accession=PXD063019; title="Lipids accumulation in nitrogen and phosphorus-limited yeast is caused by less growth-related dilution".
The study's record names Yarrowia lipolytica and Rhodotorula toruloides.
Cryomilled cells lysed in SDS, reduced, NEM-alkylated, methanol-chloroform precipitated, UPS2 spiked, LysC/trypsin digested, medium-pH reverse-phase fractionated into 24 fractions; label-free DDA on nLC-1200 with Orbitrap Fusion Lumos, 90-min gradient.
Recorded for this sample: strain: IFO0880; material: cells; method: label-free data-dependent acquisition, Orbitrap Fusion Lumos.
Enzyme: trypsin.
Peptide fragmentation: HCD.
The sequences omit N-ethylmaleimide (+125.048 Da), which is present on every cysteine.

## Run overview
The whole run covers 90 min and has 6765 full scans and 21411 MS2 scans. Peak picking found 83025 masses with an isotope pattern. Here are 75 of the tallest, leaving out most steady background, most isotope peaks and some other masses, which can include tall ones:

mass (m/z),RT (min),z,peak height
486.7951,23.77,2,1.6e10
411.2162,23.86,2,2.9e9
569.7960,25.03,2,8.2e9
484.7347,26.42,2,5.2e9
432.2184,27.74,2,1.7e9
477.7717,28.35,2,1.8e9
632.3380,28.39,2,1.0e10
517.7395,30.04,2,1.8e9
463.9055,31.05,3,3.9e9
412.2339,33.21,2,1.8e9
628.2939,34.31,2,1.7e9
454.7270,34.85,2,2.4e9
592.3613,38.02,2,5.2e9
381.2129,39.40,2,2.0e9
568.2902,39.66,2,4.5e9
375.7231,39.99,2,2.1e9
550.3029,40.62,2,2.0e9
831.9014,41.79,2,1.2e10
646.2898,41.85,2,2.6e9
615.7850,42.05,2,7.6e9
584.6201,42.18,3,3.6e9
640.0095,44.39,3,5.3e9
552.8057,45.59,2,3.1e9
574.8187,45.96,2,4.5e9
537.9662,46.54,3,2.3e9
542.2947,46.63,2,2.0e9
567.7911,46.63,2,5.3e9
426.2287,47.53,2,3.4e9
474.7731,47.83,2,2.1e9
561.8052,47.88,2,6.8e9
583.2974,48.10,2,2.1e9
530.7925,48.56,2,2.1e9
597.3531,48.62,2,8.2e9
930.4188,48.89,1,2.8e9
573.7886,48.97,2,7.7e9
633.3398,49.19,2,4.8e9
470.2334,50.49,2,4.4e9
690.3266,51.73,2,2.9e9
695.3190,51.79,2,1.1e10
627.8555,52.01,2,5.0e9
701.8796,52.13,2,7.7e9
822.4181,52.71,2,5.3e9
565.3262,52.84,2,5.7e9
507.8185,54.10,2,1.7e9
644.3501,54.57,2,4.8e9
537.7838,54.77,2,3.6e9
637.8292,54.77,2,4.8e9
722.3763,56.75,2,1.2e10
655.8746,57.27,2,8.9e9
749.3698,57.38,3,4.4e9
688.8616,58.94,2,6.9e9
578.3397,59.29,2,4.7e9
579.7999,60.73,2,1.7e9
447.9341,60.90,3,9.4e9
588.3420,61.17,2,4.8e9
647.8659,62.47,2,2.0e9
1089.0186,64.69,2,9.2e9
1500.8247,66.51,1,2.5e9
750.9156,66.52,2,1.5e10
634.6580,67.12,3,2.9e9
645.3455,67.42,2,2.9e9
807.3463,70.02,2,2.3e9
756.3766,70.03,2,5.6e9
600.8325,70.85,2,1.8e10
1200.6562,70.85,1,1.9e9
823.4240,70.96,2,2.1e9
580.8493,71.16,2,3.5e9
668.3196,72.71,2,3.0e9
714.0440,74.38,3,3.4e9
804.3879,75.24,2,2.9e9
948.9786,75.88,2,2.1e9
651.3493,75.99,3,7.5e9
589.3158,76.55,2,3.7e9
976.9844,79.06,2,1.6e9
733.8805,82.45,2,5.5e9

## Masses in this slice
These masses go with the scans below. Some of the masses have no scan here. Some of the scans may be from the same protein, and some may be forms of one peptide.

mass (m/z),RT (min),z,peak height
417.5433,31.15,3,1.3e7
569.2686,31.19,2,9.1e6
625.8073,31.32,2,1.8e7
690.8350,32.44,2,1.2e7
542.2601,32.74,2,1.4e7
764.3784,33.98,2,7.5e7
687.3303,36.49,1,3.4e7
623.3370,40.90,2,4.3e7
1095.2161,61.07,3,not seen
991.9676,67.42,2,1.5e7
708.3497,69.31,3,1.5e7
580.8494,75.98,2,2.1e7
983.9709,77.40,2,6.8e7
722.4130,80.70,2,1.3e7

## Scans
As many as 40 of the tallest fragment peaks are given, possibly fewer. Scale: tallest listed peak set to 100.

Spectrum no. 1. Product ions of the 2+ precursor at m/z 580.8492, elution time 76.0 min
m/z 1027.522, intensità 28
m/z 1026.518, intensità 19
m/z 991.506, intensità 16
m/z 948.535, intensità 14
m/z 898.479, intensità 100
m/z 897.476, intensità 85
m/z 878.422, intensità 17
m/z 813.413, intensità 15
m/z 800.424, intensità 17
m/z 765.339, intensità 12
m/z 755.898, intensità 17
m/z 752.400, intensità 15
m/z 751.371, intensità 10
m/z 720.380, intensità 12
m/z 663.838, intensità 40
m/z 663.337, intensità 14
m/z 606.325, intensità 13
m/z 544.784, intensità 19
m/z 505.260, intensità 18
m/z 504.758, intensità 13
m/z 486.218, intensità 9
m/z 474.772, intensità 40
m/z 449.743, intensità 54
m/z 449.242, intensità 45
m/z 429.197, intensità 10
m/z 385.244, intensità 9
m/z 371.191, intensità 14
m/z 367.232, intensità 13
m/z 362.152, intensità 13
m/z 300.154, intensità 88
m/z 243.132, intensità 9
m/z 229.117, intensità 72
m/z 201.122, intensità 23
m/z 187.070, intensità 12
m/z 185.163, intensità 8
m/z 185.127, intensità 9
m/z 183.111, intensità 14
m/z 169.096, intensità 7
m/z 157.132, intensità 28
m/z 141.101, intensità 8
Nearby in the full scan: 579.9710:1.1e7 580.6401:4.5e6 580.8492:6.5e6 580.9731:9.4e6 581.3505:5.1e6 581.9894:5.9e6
Annotated peaks: no assignments
Sequence: none found

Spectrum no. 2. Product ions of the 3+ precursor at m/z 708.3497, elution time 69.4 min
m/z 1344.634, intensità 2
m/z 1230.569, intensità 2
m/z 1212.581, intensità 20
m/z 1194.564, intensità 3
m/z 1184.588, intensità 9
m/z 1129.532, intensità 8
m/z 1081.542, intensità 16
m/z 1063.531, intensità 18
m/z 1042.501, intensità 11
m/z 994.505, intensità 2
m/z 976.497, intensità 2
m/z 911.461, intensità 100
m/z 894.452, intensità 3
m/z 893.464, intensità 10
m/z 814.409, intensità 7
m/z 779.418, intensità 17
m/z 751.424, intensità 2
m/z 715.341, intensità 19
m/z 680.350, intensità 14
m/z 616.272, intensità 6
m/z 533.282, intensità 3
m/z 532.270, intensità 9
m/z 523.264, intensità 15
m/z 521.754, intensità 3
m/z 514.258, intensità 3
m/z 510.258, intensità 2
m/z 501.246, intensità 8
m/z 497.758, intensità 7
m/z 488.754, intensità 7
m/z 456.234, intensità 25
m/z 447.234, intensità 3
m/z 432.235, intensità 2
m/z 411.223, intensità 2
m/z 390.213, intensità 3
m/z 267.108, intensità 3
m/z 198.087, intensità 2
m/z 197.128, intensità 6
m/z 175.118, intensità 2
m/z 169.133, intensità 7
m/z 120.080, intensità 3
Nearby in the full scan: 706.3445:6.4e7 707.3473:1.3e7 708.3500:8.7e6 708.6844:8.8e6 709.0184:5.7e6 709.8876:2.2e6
Annotated peaks: 120.080 is Imm-F, 169.133 is PV-CO internal, 175.118 is y1, 197.128 is PV internal, 390.213 is b6 2+, 411.223 is PVVD internal, 432.235 is b3, 447.234 is b7 2+, 456.234 is y7 2+, 488.754 is b8-H2O 2+, 497.758 is b8 2+, 501.246 is y3, 521.754 is y8 2+, 532.270 is b9-H2O 2+, 533.282 is b4, 616.272 is y4, 680.350 is b5, 715.341 is y5, 751.424 is a6, 779.418 is b6, 814.409 is y6, 893.464 is b7, 911.461 is y7, 976.497 is b8-H2O, 994.505 is b8, 1042.501 is y8, 1063.531 is b9-H2O, 1081.542 is b9, 1129.532 is y9, 1184.588 is a10, 1194.564 is b10-H2O, 1212.581 is b10, 1344.634 is y11
Sequence: RFQTFVNTSMPVVDYYR, 0.99
Source protein: Uridylate kinase (FGENESH: predicted gene_3.385, A0A0K3CB05)

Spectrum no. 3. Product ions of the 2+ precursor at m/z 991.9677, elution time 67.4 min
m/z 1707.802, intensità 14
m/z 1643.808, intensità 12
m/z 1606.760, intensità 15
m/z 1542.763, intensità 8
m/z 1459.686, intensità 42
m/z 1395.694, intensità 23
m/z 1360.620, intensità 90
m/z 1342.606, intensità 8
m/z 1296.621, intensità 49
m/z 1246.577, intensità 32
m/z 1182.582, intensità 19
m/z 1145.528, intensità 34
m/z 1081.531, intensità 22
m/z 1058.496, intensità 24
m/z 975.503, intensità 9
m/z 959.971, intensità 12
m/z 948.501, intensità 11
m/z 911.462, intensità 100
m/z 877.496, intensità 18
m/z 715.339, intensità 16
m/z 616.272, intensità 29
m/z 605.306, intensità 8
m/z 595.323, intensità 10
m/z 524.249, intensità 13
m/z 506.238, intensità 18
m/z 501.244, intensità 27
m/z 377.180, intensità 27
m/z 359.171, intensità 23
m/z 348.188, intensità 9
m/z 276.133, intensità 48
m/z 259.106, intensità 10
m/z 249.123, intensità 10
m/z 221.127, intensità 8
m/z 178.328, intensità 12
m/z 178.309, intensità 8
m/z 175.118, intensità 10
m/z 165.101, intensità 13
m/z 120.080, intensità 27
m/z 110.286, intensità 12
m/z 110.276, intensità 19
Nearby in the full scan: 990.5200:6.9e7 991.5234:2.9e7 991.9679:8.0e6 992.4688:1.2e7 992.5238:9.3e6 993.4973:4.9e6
Compared with scan 2, this peptide measures about 140.11 Da lighter. The peaks in common include scan 2's y1, y3, y4, y5 and y7.
Annotated peaks: 120.080 is Imm-F, 175.118 is y1, 221.127 is TF-CO internal, 249.123 is TF internal, 259.106 is b2-NH3, 276.133 is b2, 359.171 is b3-H2O, 377.180 is b3, 501.244 is y3, 506.238 is b4-H2O, 524.249 is b4, 605.306 is b5-H2O, 616.272 is y4, 715.339 is y5, 911.462 is y7, 959.971 is prec-CH4SO 2+, 1058.496 is y8, 1081.531 is y9-CH4SO, 1145.528 is y9, 1182.582 is y10-CH4SO, 1246.577 is y10, 1296.621 is y11-CH4SO, 1342.606 is y11-H2O, 1360.620 is y11, 1395.694 is y12-CH4SO, 1459.686 is y12, 1542.763 is y13-CH4SO, 1606.760 is y13, 1643.808 is y14-CH4SO, 1707.802 is y14
Sequence: FQTFVNTSM(ox)PVVDYYR, 0.99
Source protein: Uridylate kinase (FGENESH: predicted gene_3.385, A0A0K3CB05)

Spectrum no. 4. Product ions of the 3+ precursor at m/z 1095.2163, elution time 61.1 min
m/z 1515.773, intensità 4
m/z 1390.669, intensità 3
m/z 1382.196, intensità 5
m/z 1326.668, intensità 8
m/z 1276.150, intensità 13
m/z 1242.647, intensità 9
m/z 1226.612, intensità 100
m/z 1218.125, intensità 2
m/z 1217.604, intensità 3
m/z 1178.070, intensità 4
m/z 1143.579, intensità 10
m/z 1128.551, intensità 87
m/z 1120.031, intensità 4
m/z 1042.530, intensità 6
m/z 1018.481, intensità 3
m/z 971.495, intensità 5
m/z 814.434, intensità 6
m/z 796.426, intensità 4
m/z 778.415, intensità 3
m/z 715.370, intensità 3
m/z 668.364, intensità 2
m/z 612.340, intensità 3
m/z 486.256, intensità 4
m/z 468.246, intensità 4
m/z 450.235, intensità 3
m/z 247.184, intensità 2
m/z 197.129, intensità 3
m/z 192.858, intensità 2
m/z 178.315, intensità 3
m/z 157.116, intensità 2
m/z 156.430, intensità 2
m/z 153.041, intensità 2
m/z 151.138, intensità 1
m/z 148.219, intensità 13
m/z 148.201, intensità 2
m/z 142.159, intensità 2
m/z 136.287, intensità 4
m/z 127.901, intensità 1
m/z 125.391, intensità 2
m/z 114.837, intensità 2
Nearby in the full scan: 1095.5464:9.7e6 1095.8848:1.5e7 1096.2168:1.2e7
Annotated peaks: 197.129 is VP internal, 486.256 is y9 2+, 715.370 is b7-H2O, 814.434 is b8-H2O, 971.495 is y9, 1042.530 is y10, 1120.031 is y23-NH3 2+, 1128.551 is y23 2+, 1143.579 is y11, 1178.070 is y24 2+, 1217.604 is y25-H2O 2+, 1226.612 is y25 2+, 1242.647 is y12, 1276.150 is y26 2+, 1326.668 is y27 2+, 1382.196 is y28-NH3 2+, 1515.773 is y15
Sequence: TTTSLQTVPVPGDAGQNTSSVVTASSLSGEHVR, 0.90
Source protein: Cyclin-dependent protein kinase inhibitor (FGENESH: predicted gene_7.247, A0A0K3CLC3)

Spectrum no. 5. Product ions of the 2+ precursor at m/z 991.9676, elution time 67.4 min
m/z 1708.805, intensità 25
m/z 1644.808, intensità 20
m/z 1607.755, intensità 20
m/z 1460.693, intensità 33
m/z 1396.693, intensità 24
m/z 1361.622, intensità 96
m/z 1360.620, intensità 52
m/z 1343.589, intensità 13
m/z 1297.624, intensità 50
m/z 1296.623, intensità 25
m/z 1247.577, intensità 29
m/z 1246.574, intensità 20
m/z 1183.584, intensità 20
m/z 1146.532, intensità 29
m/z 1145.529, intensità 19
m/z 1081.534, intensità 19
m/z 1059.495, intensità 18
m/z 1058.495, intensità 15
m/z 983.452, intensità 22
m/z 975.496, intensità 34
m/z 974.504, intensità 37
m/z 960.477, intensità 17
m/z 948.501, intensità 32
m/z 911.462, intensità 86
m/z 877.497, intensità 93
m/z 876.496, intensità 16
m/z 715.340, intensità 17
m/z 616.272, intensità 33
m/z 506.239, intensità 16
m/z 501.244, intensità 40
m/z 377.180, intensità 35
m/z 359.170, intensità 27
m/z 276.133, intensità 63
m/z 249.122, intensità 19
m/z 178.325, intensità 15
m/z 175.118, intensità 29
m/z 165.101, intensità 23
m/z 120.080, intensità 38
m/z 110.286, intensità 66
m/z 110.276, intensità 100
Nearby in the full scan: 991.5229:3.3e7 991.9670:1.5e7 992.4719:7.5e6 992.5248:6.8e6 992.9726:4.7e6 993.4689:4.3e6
The same precursor as scan 3 and at about the same time. Recurring here: that scan's y3, y4, y5, y7, y8, y9, y10 and y11.
Annotated peaks: 120.080 is Imm-F, 175.118 is y1, 276.133 is b2, 359.170 is b3-H2O, 377.180 is b3, 501.244 is y3, 506.239 is b4-H2O, 616.272 is y4, 715.340 is y5, 911.462 is y7, 983.452 is prec-NH3 2+, 1058.495 is y8, 1059.495 is y8 M+1, 1081.534 is y9-CH4SO, 1145.529 is y9, 1246.574 is y10, 1247.577 is y10 M+1, 1296.623 is y11-CH4SO, 1343.589 is y11-NH3, 1360.620 is y11
Sequence: FQTFVNTSM(ox)PVVDYYR, 0.99
Source protein: Uridylate kinase (FGENESH: predicted gene_3.385, A0A0K3CB05)

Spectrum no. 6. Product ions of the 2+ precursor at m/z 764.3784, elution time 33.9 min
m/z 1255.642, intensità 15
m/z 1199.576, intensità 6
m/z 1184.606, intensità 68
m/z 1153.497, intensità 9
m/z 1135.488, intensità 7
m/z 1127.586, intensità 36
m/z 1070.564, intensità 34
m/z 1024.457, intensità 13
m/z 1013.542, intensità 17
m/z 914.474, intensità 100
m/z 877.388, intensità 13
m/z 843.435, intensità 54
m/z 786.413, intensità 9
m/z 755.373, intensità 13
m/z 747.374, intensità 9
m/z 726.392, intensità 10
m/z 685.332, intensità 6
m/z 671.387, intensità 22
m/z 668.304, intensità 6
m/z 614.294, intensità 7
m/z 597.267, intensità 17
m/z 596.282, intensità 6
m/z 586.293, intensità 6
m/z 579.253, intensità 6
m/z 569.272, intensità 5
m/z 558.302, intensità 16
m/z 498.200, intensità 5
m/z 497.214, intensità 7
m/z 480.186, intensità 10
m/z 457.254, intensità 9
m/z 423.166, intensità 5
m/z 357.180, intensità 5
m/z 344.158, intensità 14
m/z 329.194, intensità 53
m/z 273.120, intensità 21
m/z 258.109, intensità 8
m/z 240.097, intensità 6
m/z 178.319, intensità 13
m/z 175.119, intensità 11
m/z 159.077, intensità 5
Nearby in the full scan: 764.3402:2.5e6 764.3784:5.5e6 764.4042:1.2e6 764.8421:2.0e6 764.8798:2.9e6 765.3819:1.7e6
Annotated peaks: 159.077 is b2, 175.119 is y1, 273.120 is b3, 329.194 is y3, 344.158 is b4, 357.180 is AGDI internal, 457.254 is y4, 497.214 is b7-H2O, 498.200 is b7-NH3, 558.302 is y5, 586.293 is a8, 596.282 is b8-H2O, 597.267 is b8-NH3, 614.294 is b8, 668.304 is b9-NH3, 671.387 is y6, 685.332 is b9, 755.373 is prec-H2O 2+, 786.413 is y7, 843.435 is y8, 914.474 is y9, 1013.542 is y10, 1070.564 is y11, 1127.586 is y12, 1184.606 is y13, 1199.576 is b14, 1255.642 is y14
Sequence: TGNAGGGVAGDITQPGR, 0.99
Source protein: Cyclin-dependent protein kinase inhibitor (FGENESH: predicted gene_7.247, A0A0K3CLC3)

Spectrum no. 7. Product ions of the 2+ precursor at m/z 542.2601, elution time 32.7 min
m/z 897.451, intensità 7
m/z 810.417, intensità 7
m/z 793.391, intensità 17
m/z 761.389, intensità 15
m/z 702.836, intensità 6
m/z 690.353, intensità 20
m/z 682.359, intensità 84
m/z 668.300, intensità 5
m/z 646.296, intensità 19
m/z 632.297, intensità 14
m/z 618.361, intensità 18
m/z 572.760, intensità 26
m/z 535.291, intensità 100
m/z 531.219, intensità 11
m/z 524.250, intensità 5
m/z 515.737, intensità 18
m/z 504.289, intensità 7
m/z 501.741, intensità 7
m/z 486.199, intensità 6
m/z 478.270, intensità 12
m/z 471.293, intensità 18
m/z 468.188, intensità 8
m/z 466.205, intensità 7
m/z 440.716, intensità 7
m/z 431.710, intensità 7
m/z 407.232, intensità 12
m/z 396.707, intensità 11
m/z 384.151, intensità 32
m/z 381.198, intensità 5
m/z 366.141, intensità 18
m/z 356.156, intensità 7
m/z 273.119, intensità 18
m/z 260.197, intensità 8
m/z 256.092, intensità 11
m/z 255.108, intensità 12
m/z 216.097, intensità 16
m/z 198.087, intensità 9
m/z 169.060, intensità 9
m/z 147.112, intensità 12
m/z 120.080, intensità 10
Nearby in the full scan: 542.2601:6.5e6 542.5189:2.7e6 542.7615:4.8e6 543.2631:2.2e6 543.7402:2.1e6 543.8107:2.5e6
Annotated peaks: 120.080 is Imm-F, 147.112 is y1, 169.060 is b2-H2O, 198.087 is SQ-H2O internal, 216.097 is SQ internal, 255.108 is GSQ-H2O internal, 256.092 is b3-H2O, 260.197 is y2, 273.119 is GSQ internal, 384.151 is b4-H2O, 407.232 is y3, 440.716 is y8-NH3 2+, 471.293 is y5-CH4SO, 478.270 is y4, 531.219 is b5-H2O, 535.291 is y5, 618.361 is y6-CH4SO, 682.359 is y6, 793.391 is y7-NH3, 810.417 is y7, 897.451 is y8
Sequence: EGSQFGAM(ox)IK, 0.99
Source protein: Uridylate kinase (FGENESH: predicted gene_3.385, A0A0K3CB05)

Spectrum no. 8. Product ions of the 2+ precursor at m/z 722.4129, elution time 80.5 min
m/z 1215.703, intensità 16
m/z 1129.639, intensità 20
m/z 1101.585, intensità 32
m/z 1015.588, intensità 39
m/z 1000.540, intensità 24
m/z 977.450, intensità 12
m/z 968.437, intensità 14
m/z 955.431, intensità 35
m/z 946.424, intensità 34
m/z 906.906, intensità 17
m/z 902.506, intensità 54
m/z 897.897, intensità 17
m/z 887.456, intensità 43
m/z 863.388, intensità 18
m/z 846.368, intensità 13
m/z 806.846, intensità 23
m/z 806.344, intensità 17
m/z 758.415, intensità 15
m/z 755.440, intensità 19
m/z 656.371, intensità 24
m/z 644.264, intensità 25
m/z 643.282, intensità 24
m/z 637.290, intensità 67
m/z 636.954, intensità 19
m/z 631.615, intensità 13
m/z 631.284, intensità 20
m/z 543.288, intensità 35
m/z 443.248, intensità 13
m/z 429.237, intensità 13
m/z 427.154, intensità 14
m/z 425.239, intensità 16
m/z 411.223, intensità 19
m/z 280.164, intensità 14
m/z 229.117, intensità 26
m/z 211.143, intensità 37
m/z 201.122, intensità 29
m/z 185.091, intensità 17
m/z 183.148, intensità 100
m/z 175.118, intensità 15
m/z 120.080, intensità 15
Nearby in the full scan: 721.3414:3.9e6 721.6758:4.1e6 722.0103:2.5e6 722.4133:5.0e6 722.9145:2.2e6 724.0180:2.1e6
Annotated peaks: 120.080 is Imm-F, 201.122 is a2, 229.117 is b2, 411.223 is b4-H2O, 429.237 is b4, 443.248 is y10-NH3 2+, 543.288 is y7, 656.371 is y8, 755.440 is y9, 902.506 is y10, 1015.588 is b10, 1215.703 is y13
Sequence: EVTVIFVLGGPGAGK, 0.99
Source protein: Uridylate kinase (FGENESH: predicted gene_3.385, A0A0K3CB05)

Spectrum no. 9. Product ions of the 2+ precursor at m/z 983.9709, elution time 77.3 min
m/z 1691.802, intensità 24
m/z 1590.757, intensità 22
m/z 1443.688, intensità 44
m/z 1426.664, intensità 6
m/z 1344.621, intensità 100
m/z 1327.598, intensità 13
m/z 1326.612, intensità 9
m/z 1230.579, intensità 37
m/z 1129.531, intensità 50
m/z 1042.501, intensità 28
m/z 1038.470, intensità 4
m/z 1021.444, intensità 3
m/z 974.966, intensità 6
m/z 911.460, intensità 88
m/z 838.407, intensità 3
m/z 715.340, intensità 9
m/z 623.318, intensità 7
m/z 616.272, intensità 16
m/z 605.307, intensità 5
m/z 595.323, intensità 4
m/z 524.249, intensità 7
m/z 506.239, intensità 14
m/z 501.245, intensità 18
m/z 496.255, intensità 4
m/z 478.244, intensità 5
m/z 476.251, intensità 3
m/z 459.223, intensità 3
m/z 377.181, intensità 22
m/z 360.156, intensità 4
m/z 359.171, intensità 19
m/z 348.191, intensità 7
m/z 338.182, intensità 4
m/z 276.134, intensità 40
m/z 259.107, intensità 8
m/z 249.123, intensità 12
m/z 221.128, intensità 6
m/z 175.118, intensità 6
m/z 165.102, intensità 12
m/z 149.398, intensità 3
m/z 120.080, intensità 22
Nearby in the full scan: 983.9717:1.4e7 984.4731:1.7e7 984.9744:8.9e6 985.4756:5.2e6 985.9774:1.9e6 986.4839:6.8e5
Relative to scan 5, the neutral mass is about 15.99 Da lighter. The peaks in common include that scan's b2, b3, y1, y3, y4, y5 and y7. Moved by the same mass: that scan's y8 to 1042.501, y9 to 1129.531, y10 to 1230.579, y11 to 1344.621.
Annotated peaks: 120.080 is Imm-F, 175.118 is y1, 221.128 is TF-CO internal, 249.123 is TF internal, 259.107 is b2-NH3, 276.134 is b2, 338.182 is y2, 348.191 is TFV internal, 359.171 is b3-H2O, 360.156 is b3-NH3, 377.181 is b3, 476.251 is QTFV internal, 496.255 is a4, 501.245 is y3, 506.239 is b4-H2O, 524.249 is b4, 595.323 is a5, 605.307 is b5-H2O, 616.272 is y4, 623.318 is b5, 715.340 is y5, 838.407 is b7, 911.460 is y7, 974.966 is prec-H2O 2+, 1038.470 is b9-H2O, 1042.501 is y8, 1129.531 is y9, 1230.579 is y10, 1326.612 is y11-H2O, 1327.598 is y11-NH3, 1344.621 is y11, 1426.664 is y12-NH3, 1443.688 is y12, 1590.757 is y13, 1691.802 is y14
Sequence: FQTFVNTSMPVVDYYR, 0.99
Source protein: Uridylate kinase (FGENESH: predicted gene_3.385, A0A0K3CB05)

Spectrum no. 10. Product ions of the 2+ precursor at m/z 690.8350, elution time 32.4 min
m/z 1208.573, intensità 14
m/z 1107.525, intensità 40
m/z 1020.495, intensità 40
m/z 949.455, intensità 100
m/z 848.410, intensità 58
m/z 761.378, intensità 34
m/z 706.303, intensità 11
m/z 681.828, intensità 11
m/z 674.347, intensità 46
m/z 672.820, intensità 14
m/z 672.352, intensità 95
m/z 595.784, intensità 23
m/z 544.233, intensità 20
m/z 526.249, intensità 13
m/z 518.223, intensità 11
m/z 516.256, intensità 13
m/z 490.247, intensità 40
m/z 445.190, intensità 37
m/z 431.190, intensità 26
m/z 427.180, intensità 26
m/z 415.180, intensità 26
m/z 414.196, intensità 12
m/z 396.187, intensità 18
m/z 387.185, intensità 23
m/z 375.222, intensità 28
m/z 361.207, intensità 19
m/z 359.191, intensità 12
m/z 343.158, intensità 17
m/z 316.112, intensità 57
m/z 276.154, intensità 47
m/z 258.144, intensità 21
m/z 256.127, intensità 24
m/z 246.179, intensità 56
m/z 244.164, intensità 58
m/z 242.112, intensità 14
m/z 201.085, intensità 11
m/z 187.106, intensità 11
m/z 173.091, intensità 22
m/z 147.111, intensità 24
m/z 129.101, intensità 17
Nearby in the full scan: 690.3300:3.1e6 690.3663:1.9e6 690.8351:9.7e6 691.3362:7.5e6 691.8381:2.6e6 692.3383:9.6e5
Annotated peaks: 129.101 is y1-H2O, 147.111 is y1, 173.091 is b2, 244.164 is y2, 256.127 is b3-H2O, 343.158 is b4-H2O, 359.191 is y3, 414.196 is b5-H2O, 431.190 is PAFD internal, 595.784 is y12-H2O 2+, 674.347 is y6, 681.828 is prec-H2O 2+, 761.378 is y7, 848.410 is y8, 949.455 is y9, 1020.495 is y10, 1107.525 is y11, 1208.573 is y12
Sequence: ATTSATSSPAFDPK, 0.99
Source protein: Uridylate kinase (FGENESH: predicted gene_3.385, A0A0K3CB05)

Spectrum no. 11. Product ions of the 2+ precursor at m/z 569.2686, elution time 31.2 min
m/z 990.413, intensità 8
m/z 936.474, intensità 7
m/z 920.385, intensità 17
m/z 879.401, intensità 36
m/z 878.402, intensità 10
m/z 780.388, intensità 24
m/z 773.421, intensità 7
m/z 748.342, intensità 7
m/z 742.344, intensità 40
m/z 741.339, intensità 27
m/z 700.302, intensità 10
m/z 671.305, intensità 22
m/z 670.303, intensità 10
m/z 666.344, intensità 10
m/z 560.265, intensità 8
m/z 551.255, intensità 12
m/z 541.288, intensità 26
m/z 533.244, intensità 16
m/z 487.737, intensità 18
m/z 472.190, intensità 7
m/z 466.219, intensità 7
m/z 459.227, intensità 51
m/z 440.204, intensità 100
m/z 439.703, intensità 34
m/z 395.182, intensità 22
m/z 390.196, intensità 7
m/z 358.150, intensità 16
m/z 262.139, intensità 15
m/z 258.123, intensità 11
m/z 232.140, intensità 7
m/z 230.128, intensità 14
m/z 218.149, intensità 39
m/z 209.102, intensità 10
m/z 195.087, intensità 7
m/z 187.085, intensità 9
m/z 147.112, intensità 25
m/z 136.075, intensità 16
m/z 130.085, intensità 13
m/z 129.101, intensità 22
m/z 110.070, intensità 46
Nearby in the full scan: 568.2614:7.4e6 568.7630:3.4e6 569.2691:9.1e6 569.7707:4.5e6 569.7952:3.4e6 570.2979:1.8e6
Annotated peaks: 110.070 is Imm-H, 129.101 is y1-H2O, 130.085 is y1-NH3, 136.075 is Imm-Y, 147.112 is y1, 218.149 is y2, 358.150 is b3, 390.196 is y4, 459.227 is y8 2+, 472.190 is b4, 487.737 is y9 2+, 560.265 is prec-H2O 2+, 666.344 is y6, 748.342 is b6, 780.388 is y7, 920.385 is b8
Sequence: YGHNYLGDAK, 0.99
Source protein: Cyclin-dependent protein kinase inhibitor (FGENESH: predicted gene_7.247, A0A0K3CLC3)

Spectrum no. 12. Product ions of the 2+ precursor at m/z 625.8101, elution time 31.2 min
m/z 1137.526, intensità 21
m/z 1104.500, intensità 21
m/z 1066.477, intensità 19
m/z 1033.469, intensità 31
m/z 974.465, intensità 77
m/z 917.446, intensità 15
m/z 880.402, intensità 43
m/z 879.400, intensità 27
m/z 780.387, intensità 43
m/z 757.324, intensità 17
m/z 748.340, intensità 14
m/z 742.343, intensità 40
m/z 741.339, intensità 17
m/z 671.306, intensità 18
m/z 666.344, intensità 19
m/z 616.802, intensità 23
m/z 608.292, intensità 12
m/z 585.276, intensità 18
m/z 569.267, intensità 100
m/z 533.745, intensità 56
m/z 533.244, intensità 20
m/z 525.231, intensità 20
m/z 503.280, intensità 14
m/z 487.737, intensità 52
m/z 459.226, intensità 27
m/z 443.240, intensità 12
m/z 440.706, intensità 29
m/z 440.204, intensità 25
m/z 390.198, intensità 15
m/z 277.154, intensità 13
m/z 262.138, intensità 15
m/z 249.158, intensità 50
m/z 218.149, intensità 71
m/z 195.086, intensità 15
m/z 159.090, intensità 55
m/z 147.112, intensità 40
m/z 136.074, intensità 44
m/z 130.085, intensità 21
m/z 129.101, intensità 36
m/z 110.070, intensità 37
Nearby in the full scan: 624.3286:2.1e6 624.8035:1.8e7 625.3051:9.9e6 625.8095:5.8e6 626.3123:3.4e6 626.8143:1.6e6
Against scan 11, the neutral mass is about 113.08 Da heavier. The peaks in common include that scan's y1, y2, y4, y6, y7, y8 2+ and y9 2+. Moved by the same mass: that scan's b4 to 585.276 (b5 here), b8 to 1033.469 (b9 here).
Annotated peaks: 110.070 is Imm-H, 129.101 is y1-H2O, 130.085 is y1-NH3, 136.074 is Imm-Y, 147.112 is y1, 195.086 is GH internal, 218.149 is y2, 249.158 is a2, 277.154 is b2, 390.198 is y4, 459.226 is y8 2+, 487.737 is y9 2+, 503.280 is y5, 569.267 is y10 2+, 585.276 is b5, 616.802 is prec-H2O 2+, 666.344 is y6, 748.340 is b6, 780.387 is y7, 917.446 is y8, 974.465 is y9, 1033.469 is b9, 1104.500 is b10, 1137.526 is y10
Sequence: IYGHNYLGDAK, 0.99
Source protein: Cyclin-dependent protein kinase inhibitor (FGENESH: predicted gene_7.247, A0A0K3CLC3)

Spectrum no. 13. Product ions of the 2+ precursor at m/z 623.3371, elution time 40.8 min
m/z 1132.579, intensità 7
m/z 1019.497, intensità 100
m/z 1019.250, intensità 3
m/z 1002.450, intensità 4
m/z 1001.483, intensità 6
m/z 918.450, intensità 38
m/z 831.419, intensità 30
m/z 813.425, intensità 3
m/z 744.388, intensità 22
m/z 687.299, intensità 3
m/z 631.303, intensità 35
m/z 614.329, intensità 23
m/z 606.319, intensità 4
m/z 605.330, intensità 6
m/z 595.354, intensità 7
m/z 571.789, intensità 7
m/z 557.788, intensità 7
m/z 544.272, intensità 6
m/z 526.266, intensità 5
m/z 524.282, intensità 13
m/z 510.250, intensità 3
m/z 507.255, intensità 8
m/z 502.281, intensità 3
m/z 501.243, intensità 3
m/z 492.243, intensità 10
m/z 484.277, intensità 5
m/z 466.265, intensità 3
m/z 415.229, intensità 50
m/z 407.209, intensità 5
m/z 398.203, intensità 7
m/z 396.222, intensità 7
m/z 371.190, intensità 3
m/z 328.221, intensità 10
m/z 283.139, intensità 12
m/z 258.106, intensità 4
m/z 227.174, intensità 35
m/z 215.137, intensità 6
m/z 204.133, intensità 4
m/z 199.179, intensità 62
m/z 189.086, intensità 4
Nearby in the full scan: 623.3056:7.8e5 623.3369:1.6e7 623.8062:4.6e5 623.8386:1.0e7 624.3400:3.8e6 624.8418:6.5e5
Annotated peaks: 189.086 is TS internal, 199.179 is a2, 204.133 is y2, 215.137 is LT internal, 227.174 is b2, 328.221 is b3, 398.203 is y4-NH3, 407.209 is y8-H2O 2+, 415.229 is y4, 484.277 is b5-H2O, 501.243 is y10-H2O 2+, 502.281 is b5, 510.250 is y10 2+, 526.266 is y5-H2O, 544.272 is y5, 557.788 is y11-H2O 2+, 614.329 is prec-H2O 2+, 631.303 is y6, 744.388 is y7, 813.425 is b8-H2O, 831.419 is y8, 918.450 is y9, 1001.483 is y10-H2O, 1019.497 is y10, 1132.579 is y11
Sequence: LLTSSLSEPNGK, 0.99
Source protein: Cyclin-dependent protein kinase inhibitor (FGENESH: predicted gene_7.247, A0A0K3CLC3)

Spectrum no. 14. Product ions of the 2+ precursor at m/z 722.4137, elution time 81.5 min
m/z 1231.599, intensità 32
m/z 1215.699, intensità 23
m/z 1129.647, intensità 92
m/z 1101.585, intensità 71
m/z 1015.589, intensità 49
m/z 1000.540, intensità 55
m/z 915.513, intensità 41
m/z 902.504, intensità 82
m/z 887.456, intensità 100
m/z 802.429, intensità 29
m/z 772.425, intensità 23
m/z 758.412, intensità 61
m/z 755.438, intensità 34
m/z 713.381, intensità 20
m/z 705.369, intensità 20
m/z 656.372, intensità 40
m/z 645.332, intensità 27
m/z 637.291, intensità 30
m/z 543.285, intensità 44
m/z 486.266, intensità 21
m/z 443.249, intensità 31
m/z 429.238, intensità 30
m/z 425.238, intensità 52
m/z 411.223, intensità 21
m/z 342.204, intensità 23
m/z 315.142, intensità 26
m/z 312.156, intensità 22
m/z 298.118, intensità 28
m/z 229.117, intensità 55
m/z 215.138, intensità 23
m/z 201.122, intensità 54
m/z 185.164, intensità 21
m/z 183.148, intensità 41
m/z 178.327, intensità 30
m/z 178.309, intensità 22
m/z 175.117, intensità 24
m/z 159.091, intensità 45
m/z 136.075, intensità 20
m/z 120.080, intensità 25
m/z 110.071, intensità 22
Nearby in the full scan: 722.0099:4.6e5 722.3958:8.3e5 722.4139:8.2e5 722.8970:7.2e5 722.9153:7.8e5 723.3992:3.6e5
Same precursor as scan 8. Recurring here: scan 8's b2, b4, b10, y7, y8, y9, y10 and y13.
Annotated peaks: 120.080 is Imm-F, 201.122 is a2, 229.117 is b2, 312.156 is b3-H2O, 411.223 is b4-H2O, 429.238 is b4, 443.249 is y10-NH3 2+, 486.266 is y6, 543.285 is y7, 656.372 is y8, 755.438 is y9, 902.504 is y10, 1015.589 is b10, 1215.699 is y13
Sequence: EVTVIFVLGGPGAGK, 0.99
Source protein: Uridylate kinase (FGENESH: predicted gene_3.385, A0A0K3CB05)

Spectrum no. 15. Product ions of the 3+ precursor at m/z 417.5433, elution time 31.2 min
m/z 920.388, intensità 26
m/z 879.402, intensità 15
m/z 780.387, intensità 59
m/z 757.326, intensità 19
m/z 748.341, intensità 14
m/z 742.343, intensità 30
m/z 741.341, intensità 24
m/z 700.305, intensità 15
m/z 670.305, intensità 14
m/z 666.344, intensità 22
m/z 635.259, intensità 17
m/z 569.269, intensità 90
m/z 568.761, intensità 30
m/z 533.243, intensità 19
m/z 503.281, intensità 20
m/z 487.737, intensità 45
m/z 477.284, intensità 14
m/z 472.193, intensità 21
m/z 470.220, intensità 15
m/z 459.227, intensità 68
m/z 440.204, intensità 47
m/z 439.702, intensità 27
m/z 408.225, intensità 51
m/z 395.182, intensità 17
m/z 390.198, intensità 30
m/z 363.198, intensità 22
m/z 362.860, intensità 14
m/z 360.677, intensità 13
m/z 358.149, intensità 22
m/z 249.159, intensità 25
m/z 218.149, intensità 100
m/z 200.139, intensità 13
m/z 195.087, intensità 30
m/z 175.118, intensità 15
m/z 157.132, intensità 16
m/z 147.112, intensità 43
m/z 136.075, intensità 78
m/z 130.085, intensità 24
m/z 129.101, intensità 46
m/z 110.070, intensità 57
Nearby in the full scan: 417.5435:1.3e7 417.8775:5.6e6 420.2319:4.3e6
The same neutral mass as scan 12, in a different charge state and at about the same time. Shared peaks include that scan's y2, y4, y5, y6, y7, y8 2+, y9 2+ and y10 2+.
Annotated peaks: 110.070 is Imm-H, 129.101 is y1-H2O, 130.085 is y1-NH3, 136.075 is Imm-Y, 147.112 is y1, 195.087 is GH internal, 200.139 is y2-H2O, 218.149 is y2, 249.159 is a2, 358.149 is YGH internal, 390.198 is y4, 459.227 is y8 2+, 472.193 is YGHN internal, 487.737 is y9 2+, 503.281 is y5, 569.269 is y10 2+, 666.344 is y6, 748.341 is b6, 780.387 is y7
Sequence: IYGHNYLGDAK, 0.99
Source protein: Cyclin-dependent protein kinase inhibitor (FGENESH: predicted gene_7.247, A0A0K3CLC3)

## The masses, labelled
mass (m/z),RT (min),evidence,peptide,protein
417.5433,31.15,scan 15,IYGHNYLGDAK,Cyclin-dependent protein kinase inhibitor (A0A0K3CLC3)
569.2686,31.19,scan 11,YGHNYLGDAK,Cyclin-dependent protein kinase inhibitor (A0A0K3CLC3)
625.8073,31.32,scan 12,IYGHNYLGDAK,Cyclin-dependent protein kinase inhibitor (A0A0K3CLC3)
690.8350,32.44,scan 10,ATTSATSSPAFDPK,Uridylate kinase (A0A0K3CB05)
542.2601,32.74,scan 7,EGSQFGAM(ox)IK,Uridylate kinase (A0A0K3CB05)
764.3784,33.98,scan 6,TGNAGGGVAGDITQPGR,Cyclin-dependent protein kinase inhibitor (A0A0K3CLC3)
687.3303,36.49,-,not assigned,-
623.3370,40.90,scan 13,LLTSSLSEPNGK,Cyclin-dependent protein kinase inhibitor (A0A0K3CLC3)
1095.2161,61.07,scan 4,TTTSLQTVPVPGDAGQNTSSVVTASSLSGEHVR,Cyclin-dependent protein kinase inhibitor (A0A0K3CLC3)
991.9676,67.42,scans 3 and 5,FQTFVNTSM(ox)PVVDYYR,Uridylate kinase (A0A0K3CB05)
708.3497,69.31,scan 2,RFQTFVNTSMPVVDYYR,Uridylate kinase (A0A0K3CB05)
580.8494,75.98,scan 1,not assigned,-
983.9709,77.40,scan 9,FQTFVNTSMPVVDYYR,Uridylate kinase (A0A0K3CB05)
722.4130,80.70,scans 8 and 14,EVTVIFVLGGPGAGK,Uridylate kinase (A0A0K3CB05)

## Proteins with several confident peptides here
- Scans 2, 3, 5, 7, 8, 9, 10 and 14: 5 peptides of Uridylate kinase (FGENESH: predicted gene_3.385, A0A0K3CB05). These scans cover residues 12-40, 69-78 and 187-203 of its 234 residues.
- Scans 4, 6, 11, 12, 13 and 15: 5 peptides of Cyclin-dependent protein kinase inhibitor (FGENESH: predicted gene_7.247, A0A0K3CLC3). These scans cover residues 136-147, 664-674, 825-857 and 1031-1047 of its 1137 residues.